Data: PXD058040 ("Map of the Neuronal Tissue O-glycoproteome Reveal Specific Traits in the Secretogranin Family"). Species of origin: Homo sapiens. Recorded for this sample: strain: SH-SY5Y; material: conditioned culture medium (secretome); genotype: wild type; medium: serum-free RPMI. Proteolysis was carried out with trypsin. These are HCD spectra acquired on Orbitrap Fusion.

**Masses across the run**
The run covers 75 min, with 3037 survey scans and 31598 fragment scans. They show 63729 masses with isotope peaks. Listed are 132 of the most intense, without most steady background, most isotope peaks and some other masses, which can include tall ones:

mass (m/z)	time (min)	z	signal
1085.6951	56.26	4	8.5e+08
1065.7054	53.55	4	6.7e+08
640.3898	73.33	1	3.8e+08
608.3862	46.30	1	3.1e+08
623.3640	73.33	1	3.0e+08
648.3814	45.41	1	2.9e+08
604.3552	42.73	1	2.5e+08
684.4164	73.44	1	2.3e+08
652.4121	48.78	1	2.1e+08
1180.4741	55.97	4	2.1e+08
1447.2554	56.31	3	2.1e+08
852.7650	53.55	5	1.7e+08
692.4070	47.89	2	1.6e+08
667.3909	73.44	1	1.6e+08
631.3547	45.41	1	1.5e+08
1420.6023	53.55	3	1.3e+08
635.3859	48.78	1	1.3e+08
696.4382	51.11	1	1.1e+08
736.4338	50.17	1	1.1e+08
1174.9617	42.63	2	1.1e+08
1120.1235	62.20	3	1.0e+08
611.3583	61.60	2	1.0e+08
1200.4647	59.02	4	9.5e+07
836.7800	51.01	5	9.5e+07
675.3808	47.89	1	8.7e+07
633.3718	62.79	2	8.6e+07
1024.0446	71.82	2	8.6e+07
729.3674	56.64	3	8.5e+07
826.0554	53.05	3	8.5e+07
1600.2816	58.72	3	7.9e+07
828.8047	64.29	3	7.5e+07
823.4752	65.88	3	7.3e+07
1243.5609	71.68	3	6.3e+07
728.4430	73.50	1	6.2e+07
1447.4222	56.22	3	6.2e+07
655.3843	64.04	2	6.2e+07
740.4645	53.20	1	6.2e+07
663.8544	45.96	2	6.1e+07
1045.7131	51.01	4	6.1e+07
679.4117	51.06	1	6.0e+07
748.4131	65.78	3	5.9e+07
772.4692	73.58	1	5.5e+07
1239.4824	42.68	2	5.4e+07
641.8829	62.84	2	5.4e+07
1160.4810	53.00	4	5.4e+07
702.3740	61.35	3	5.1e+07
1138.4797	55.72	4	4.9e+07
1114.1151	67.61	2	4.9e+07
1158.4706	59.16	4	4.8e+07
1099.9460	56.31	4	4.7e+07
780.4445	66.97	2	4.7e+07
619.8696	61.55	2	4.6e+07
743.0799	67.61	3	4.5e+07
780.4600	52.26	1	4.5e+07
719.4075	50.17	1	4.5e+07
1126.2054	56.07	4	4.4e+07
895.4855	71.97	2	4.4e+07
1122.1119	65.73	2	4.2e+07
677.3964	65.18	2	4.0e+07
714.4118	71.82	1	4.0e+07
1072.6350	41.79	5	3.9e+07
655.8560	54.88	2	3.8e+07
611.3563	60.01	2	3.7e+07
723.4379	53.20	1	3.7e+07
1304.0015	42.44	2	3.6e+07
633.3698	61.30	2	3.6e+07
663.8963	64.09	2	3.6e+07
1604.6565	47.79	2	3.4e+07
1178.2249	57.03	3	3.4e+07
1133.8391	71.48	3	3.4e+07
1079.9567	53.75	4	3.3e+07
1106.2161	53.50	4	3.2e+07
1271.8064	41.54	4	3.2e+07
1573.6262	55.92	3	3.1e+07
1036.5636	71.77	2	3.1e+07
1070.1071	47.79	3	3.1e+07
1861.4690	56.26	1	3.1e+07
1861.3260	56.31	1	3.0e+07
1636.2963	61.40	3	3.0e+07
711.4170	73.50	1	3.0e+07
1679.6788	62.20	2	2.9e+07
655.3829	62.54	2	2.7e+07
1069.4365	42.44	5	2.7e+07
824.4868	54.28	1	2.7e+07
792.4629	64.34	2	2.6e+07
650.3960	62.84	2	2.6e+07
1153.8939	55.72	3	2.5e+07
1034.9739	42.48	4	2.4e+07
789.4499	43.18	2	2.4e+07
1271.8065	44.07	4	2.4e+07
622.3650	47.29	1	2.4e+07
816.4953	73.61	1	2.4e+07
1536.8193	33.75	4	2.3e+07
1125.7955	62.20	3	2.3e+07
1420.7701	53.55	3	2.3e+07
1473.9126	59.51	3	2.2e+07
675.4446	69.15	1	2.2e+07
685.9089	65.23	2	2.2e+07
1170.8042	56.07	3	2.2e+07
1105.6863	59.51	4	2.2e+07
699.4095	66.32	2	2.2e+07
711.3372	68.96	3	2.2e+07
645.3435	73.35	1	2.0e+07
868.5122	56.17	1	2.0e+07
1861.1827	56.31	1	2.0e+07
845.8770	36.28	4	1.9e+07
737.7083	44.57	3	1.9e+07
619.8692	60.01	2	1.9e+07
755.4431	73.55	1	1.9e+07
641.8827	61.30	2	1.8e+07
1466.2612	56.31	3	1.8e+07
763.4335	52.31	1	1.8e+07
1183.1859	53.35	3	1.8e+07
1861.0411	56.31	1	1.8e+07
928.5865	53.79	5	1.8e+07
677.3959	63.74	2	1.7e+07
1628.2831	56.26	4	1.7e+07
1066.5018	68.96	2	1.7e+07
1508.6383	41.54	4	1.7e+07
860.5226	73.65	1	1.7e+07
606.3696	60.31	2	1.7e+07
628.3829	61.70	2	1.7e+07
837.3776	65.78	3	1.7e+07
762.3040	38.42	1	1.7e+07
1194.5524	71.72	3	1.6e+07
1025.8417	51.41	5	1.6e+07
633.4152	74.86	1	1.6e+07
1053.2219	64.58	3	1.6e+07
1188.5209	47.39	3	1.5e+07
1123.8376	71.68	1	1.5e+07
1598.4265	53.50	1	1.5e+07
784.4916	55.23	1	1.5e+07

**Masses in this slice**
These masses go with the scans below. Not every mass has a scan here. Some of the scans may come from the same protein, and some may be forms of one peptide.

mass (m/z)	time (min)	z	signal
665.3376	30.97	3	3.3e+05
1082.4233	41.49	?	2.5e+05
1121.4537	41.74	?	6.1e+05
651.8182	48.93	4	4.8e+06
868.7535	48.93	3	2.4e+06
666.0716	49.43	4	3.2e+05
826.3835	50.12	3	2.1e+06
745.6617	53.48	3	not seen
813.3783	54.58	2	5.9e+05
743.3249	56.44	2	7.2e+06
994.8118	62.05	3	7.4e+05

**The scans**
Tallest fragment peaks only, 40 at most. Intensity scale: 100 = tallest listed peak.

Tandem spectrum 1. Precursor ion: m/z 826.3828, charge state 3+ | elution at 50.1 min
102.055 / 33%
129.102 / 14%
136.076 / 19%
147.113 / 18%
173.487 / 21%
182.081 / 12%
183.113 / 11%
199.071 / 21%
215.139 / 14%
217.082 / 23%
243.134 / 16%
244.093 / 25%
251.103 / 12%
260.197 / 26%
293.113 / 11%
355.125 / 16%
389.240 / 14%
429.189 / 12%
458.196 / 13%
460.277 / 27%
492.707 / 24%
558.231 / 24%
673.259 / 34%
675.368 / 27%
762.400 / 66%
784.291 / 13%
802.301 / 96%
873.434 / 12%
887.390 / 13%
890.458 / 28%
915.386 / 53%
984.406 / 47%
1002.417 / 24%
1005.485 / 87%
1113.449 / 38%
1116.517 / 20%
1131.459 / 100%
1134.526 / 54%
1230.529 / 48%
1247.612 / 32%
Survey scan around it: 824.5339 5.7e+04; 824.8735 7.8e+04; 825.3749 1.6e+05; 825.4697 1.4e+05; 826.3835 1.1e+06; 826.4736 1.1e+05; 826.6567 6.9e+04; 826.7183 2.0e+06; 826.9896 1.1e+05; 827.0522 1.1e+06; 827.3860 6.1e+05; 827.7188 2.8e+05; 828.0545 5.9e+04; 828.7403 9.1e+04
Possible sequences: {"HSGFEDELSEVLEN(+0.98)QSSQAELK": "98%"}
Fragment assignments: 147.11 y1, 260.20 y2, 389.24 y3, 460.28 y4, 675.37 y6, 762.40 y7, 890.46 y8, 1005.49 y9, 1134.53 y10, 1247.61 y11, 429.19 b4, 558.23 b5, 673.26 b6, 802.30 b7, 915.39 b8, 458.20 b8 2+, 1002.42 b9, 1131.46 b10, 1230.53 b11, 129.10 y1-H2O, 873.43 y8-NH3, 1116.52 y10-H2O, 784.29 b7-H2O, 984.41 b9-H2O, 492.71 b9-H2O 2+, 1113.45 b10-H2O, 887.39 a8, 199.07 internal SE-H2O, 215.14 internal EL-CO, 217.08 internal SE, 243.13 internal EL, 244.09 internal N(+0.98)Q, 102.06 immonium E

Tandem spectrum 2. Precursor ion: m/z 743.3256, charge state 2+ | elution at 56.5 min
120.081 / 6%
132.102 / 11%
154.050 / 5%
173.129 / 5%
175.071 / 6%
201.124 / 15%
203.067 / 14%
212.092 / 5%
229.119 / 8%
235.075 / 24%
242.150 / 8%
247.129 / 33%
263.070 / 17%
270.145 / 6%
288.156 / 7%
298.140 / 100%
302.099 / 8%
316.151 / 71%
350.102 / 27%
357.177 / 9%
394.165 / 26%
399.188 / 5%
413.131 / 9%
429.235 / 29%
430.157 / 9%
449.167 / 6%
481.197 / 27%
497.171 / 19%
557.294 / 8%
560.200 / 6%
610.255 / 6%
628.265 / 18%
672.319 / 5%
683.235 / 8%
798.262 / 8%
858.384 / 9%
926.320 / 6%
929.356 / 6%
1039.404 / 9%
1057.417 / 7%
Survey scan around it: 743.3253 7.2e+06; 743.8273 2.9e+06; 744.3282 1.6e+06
Possible sequences: {"DSLLQDGEFSM(+15.99)DL": "99%"}
Fragment assignments: 132.10 y1, 247.13 y2, 394.17 y3, 481.20 y4, 628.27 y5, 929.36 y8, 1057.42 y9, 203.07 b2, 316.15 b3, 429.24 b4, 557.29 b5, 672.32 b6, 858.38 b8, 229.12 y2-H2O, 610.26 y5-H2O, 1039.40 y9-H2O, 298.14 b3-H2O, 175.07 a2, 288.16 a3, 173.13 internal SL-CO, 201.12 internal SL, 235.08 internal SM(+15.99), 242.15 internal LQ, 263.07 internal M(+15.99)D, 302.10 internal DGE, 350.10 internal SM(+15.99)D, 357.18 internal LQD, 430.16 internal QDGE, 449.17 internal DGEF, 497.17 internal FSM(+15.99)D, 120.08 immonium F

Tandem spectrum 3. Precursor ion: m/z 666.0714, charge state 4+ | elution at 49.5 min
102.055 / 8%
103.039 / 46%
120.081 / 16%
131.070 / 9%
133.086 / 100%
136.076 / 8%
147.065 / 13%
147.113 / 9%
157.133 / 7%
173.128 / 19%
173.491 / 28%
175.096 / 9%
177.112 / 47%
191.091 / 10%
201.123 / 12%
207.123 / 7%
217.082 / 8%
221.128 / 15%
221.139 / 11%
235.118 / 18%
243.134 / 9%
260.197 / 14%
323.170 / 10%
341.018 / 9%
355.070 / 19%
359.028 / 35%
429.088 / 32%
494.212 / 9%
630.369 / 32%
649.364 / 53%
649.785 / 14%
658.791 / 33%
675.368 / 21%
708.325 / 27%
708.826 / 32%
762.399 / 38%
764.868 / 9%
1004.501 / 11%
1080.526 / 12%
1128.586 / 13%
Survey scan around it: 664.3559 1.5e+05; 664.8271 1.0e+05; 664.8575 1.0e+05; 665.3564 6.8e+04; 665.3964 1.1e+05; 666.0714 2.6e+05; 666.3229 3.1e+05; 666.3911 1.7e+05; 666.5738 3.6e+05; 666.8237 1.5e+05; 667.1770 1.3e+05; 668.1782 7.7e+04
Possible sequences: {"(+57.02)-KHSGFEDELSEVLENQSSQAELK": "20%", "KH(+57.02)SGFEDELSEVLENQSSQAELK": "10%", "K(+57.02)HSGFEDELSEVLENQSSQAELK": "10%"}
The site of the modification is ambiguous.
Fragment assignments (top candidate): 147.11 y1, 260.20 y2, 675.37 y6, 762.40 y7, 1004.50 y9, 494.21 b8 2+, 658.79 b11 2+, 708.33 b12 2+, 764.87 b13 2+, 649.79 b11-H2O 2+, 102.06 immonium E, 120.08 immonium F, 708.83 b12 2+ iso1

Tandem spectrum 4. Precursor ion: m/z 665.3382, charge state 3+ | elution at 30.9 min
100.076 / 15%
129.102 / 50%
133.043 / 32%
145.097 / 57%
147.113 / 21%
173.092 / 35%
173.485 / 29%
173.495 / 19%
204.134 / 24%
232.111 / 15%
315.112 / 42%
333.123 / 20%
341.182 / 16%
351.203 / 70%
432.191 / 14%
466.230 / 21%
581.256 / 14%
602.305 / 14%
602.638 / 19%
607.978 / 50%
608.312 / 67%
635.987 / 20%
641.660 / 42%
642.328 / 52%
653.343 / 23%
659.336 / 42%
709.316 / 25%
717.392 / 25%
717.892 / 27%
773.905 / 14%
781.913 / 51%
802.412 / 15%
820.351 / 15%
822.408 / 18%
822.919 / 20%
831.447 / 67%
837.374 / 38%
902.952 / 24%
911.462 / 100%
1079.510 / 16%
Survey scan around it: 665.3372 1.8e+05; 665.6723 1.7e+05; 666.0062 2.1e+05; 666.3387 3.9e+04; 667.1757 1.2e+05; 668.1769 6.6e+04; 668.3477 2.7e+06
Possible sequences: {"ATC(+57.02)VEKILNKQQDDFGK": "99%"}
Fragment assignments: 147.11 y1, 204.13 y2, 351.20 y3, 466.23 y4, 581.26 y5, 709.32 y6, 837.37 y7, 1079.51 y9, 653.34 y11 2+, 717.39 y12 2+, 781.91 y13 2+, 831.45 y14 2+, 911.46 y15 2+, 607.98 y15 3+, 641.66 y16 3+, 173.09 b2, 333.12 b3, 432.19 b4, 802.41 b7, 822.41 b14 2+, 129.10 y1-H2O, 820.35 y7-NH3, 902.95 y15-NH3 2+, 315.11 b3-H2O, 145.10 a2, 659.34 prec-H2O 3+, 133.04 immonium C(cam), 608.31 y15 3+ iso1, 717.89 y12 2+ iso1

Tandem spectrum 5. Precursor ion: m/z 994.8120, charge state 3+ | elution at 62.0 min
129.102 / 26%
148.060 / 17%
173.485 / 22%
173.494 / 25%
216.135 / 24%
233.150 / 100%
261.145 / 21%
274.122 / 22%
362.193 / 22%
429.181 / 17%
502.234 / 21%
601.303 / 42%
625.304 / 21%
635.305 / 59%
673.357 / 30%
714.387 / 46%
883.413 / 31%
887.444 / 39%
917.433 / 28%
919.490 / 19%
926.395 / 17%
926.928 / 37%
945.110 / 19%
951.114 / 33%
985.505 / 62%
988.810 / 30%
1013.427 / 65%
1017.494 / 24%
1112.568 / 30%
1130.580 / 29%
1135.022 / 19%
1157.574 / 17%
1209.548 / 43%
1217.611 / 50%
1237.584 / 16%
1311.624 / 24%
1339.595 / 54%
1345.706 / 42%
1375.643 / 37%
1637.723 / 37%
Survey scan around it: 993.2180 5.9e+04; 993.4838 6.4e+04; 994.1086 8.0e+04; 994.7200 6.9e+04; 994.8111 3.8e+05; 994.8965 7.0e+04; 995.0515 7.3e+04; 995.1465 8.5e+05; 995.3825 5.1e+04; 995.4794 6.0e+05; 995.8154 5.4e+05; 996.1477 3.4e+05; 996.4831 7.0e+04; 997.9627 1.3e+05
Possible sequences: {"C(+57.02)IVEVISDTLSKPSPM(+15.99)PVSQEC(+57.02)FETL": "98%"}
Fragment assignments: 233.15 y2, 362.19 y3, 926.40 y7, 1013.43 y8, 1209.55 y10, 1637.72 y14, 883.41 y15 2+, 926.93 y16 2+, 1135.02 y20 2+, 274.12 b2, 502.23 b4, 601.30 b5, 714.39 b6, 1017.49 b9, 1130.58 b10, 1217.61 b11, 1345.71 b12, 673.36 b12 2+, 887.44 b16 2+, 985.51 b18 2+, 1157.57 b21 2+, 1237.58 b22 2+, 1375.64 b24 2+, 1112.57 b10-H2O, 988.81 prec-H2O 3+, 216.14 internal SK, 429.18 internal PSPM(+15.99), 625.30 internal PSPM(+15.99)PV

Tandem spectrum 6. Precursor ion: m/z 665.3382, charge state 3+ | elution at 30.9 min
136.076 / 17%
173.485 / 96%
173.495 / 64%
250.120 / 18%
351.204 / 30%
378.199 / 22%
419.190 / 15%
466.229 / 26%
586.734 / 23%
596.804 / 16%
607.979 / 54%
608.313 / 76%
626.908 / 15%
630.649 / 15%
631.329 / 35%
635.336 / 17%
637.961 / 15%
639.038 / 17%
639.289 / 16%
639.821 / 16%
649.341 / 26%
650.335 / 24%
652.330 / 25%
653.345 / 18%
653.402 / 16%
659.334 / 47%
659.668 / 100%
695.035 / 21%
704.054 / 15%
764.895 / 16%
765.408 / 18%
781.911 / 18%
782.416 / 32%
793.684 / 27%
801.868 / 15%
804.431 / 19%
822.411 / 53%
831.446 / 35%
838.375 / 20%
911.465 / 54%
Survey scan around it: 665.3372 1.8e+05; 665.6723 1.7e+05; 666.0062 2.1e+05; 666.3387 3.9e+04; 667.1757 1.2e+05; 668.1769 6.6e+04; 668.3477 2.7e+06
Same precursor as scan 4 and at about the same time. Shared peaks include scan 4's b14 2+, y3, y4, y11 2+, y13 2+, y14 2+, y15 2+ and y15 3+.
Possible sequences: {"ATC(+57.02)VEKILNKQQDDFGK": "99%"}
Fragment assignments: 351.20 y3, 466.23 y4, 419.19 y7 2+, 596.80 y10 2+, 653.35 y11 2+, 781.91 y13 2+, 831.45 y14 2+, 911.47 y15 2+, 607.98 y15 3+, 764.90 b13 2+, 822.41 b14 2+, 659.33 prec-H2O 3+, 659.67 prec-NH3 3+, 608.31 y15 3+ iso1, 782.42 y13 2+ iso1

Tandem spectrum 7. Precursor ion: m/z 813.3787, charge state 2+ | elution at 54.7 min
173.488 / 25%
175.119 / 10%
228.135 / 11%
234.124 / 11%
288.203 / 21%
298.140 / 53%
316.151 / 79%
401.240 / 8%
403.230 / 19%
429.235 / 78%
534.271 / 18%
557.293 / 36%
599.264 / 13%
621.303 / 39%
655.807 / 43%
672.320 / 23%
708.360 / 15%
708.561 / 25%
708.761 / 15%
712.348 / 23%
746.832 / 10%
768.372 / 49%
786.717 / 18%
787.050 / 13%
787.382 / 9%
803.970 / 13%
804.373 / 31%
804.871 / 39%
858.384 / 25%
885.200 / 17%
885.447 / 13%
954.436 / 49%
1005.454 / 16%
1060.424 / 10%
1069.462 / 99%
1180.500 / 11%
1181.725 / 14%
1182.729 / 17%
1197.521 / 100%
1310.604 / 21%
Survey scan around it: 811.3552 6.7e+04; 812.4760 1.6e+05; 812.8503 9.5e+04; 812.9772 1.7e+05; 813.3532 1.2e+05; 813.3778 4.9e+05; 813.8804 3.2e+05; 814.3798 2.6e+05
Against scan 2, the neutral mass is about 140.11 Da heavier. Shared peaks include that scan's b3, b4, b5, b6 and b8. Shifted by that mass: scan 2's y3 to 534.27 (y4 here), y4 to 621.30 (y5 here), y5 to 768.37 (y6 here), y8 to 1069.46 (y9 here), y9 to 1197.52 (y10 here).
Possible sequences: {"DSLLQDGEFSMDLR": "99%"}
Fragment assignments: 175.12 y1, 288.20 y2, 403.23 y3, 534.27 y4, 621.30 y5, 768.37 y6, 954.44 y8, 1069.46 y9, 1197.52 y10, 599.26 y10 2+, 1310.60 y11, 655.81 y11 2+, 712.35 y12 2+, 316.15 b3, 429.24 b4, 557.29 b5, 672.32 b6, 858.38 b8, 1005.45 b9, 1180.50 y10-NH3, 298.14 b3-H2O, 401.24 a4, 804.37 prec-H2O 2+, 804.87 prec-NH3 2+

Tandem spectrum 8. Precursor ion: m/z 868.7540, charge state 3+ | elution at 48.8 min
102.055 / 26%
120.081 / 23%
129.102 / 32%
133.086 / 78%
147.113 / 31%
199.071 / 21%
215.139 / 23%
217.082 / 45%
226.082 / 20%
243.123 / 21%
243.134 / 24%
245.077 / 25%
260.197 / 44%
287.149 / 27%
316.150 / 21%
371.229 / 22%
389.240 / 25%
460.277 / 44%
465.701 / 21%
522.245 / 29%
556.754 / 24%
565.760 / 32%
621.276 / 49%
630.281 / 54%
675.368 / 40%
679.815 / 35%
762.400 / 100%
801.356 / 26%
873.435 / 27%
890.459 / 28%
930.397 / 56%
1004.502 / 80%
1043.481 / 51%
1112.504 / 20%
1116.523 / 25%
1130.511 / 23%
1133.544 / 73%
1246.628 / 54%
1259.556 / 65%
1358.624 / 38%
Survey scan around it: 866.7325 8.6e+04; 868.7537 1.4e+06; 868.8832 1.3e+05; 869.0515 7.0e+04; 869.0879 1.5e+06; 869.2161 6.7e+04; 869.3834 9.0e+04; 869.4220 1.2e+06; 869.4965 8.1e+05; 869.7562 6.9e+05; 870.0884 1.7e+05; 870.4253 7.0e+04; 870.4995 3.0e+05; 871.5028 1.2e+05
Compared with scan 1, this peptide measures about 127.11 Da heavier. The peaks in common include that scan's y1, y2, y3, y4, y6, y7 and y8.
Possible sequences: {"KHSGFEDELSEVLENQSSQAELK": "99%"}
Fragment assignments: 147.11 y1, 260.20 y2, 389.24 y3, 460.28 y4, 675.37 y6, 762.40 y7, 890.46 y8, 1004.50 y9, 1133.54 y10, 1246.63 y11, 801.36 b7, 930.40 b8, 465.70 b8 2+, 1043.48 b9, 522.25 b9 2+, 1130.51 b10, 565.76 b10 2+, 1259.56 b11, 630.28 b11 2+, 1358.62 b12, 679.82 b12 2+, 129.10 y1-H2O, 371.23 y3-H2O, 873.44 y8-NH3, 1116.52 y10-NH3, 1112.50 b10-H2O, 556.75 b10-H2O 2+, 621.28 b11-H2O 2+, 199.07 internal SE-H2O, 215.14 internal EL-CO, 217.08 internal SE, 243.13 internal EL, 245.08 internal ED, 316.15 internal SEV, 102.06 immonium E, 120.08 immonium F

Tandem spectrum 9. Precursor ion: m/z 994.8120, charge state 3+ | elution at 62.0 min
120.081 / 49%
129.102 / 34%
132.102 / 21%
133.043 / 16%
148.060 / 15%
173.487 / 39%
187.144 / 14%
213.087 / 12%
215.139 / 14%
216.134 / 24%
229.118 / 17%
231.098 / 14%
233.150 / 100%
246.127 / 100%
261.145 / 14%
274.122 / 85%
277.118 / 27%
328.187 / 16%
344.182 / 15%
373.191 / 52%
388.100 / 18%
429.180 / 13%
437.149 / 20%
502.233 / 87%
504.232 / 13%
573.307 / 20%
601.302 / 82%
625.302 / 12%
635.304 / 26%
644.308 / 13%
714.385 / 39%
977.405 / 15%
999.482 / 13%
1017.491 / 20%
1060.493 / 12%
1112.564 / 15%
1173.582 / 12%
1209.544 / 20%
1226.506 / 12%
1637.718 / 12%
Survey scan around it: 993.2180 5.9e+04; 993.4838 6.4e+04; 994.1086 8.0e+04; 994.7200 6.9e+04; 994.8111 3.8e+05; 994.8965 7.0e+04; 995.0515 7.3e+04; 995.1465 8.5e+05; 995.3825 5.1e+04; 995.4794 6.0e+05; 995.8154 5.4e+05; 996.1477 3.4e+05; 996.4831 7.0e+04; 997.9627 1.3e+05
The same precursor as scan 5 and at about the same time. Shared peaks include that scan's b2, b4, b5, b6, b9, y2, y10 and y14.
Possible sequences: {"C(+57.02)IVEVISDTLSKPSPM(+15.99)PVSQEC(+57.02)FETL": "90%"}
Fragment assignments: 132.10 y1, 233.15 y2, 1209.54 y10, 1637.72 y14, 274.12 b2, 373.19 b3, 502.23 b4, 601.30 b5, 714.39 b6, 1017.49 b9, 215.14 y2-H2O, 344.18 y3-H2O, 999.48 b9-H2O, 1112.56 b10-H2O, 133.04 a1, 246.13 a2, 573.31 a5, 213.09 internal ET-H2O, 216.13 internal SK, 229.12 internal VE, 231.10 internal ET, 277.12 internal FE, 328.19 internal VEV, 429.18 internal PSPM(+15.99), 437.15 internal EC(+57.02)F, 625.30 internal PSPM(+15.99)PV, 120.08 immonium F

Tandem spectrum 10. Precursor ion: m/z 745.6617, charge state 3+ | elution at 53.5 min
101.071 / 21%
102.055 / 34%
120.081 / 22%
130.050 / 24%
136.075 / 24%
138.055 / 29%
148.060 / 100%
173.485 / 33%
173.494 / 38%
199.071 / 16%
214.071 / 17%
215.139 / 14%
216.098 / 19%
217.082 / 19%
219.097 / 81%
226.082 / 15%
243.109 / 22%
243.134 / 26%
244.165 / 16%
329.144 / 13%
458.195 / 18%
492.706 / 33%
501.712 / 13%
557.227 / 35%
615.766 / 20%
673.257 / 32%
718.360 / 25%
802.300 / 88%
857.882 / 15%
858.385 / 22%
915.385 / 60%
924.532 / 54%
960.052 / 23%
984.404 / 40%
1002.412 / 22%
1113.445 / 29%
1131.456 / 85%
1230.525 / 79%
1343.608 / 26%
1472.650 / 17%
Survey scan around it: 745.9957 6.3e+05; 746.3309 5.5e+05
Against scan 1, the neutral mass is about 242.16 Da lighter. The peaks in common include that scan's b6, b7, b8, b8 2+, b9, b10 and b11.
Possible sequences: {"HSGFEDELSEVLENQSSQAE": "99%"}
Fragment assignments: 148.06 y1, 219.10 y2, 673.26 b6, 802.30 b7, 915.39 b8, 458.20 b8 2+, 1002.41 b9, 501.71 b9 2+, 1131.46 b10, 1230.53 b11, 615.77 b11 2+, 1343.61 b12, 1472.65 b13, 857.88 b15 2+, 130.05 y1-H2O, 329.14 y3-H2O, 984.40 b9-H2O, 492.71 b9-H2O 2+, 1113.45 b10-H2O, 557.23 b10-H2O 2+, 199.07 internal SE-H2O, 215.14 internal EL-CO, 216.10 internal QS, 217.08 internal SE, 243.11 internal NQ, 243.13 internal EL, 101.07 immonium Q, 102.06 immonium E, 120.08 immonium F, 858.39 b15 2+ iso1

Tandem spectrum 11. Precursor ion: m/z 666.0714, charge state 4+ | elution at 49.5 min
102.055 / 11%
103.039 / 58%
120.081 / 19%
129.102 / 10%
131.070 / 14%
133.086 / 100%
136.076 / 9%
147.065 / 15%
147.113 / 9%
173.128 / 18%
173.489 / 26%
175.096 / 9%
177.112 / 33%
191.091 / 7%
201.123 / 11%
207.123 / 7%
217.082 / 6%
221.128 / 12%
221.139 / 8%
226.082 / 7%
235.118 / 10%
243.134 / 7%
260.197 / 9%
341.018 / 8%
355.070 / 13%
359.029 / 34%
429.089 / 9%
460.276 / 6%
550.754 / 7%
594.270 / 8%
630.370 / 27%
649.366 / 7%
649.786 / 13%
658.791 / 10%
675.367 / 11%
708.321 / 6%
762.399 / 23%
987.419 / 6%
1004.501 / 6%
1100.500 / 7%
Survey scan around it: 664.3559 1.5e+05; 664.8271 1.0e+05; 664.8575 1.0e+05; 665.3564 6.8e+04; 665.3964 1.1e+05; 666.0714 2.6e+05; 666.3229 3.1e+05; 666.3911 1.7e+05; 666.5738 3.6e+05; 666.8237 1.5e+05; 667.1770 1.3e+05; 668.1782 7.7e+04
Possible sequences: {"(+57.02)-KHSGFEDELSEVLENQSSQAELK": "25%", "KH(+57.02)SGFEDELSEVLENQSSQAELK": "25%", "K(+57.02)HSGFEDELSEVLENQSSQAELK": "10%"}
The site of the modification is ambiguous.
Fragment assignments (top candidate): 147.11 y1, 260.20 y2, 460.28 y4, 675.37 y6, 762.40 y7, 1004.50 y9, 987.42 b8, 1100.50 b9, 550.75 b9 2+, 594.27 b10 2+, 658.79 b11 2+, 708.32 b12 2+, 129.10 y1-H2O, 649.79 b11-H2O 2+, 102.06 immonium E, 120.08 immonium F

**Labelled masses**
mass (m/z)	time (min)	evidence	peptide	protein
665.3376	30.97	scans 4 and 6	ATC(+57.02)VEKILNKQQDDFGK	TF of Bos taurus, a contaminant
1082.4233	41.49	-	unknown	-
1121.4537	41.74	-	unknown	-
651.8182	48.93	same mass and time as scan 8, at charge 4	KHSGFEDELSEVLENQSSQAELK	CHGA
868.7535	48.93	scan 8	KHSGFEDELSEVLENQSSQAELK	CHGA
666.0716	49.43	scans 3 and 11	(+57.02)-KHSGFEDELSEVLENQSSQAELK (only a guess)	CHGA, if the peptide is right
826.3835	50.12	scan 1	HSGFEDELSEVLEN(+0.98)QSSQAELK	CHGA
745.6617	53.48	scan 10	HSGFEDELSEVLENQSSQAE	CHGA
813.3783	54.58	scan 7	DSLLQDGEFSMDLR	PFN1
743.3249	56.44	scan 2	DSLLQDGEFSM(+15.99)DL	PFN1
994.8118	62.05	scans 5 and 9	C(+57.02)IVEVISDTLSKPSPM(+15.99)PVSQEC(+57.02)FETL	CHGA

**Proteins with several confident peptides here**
- Scans 1, 5, 8, 9 and 10: 4 peptides of Chromogranin-A (CHGA, P10645). These scans cover residues 35-60 and 96-118 of its 457 residues. Scans 3 and 11 may belong here too.
- Scans 2 and 7: 2 peptides of Profilin-1 (PFN1, P07737). These scans cover residues 76-89 of its 140 residues.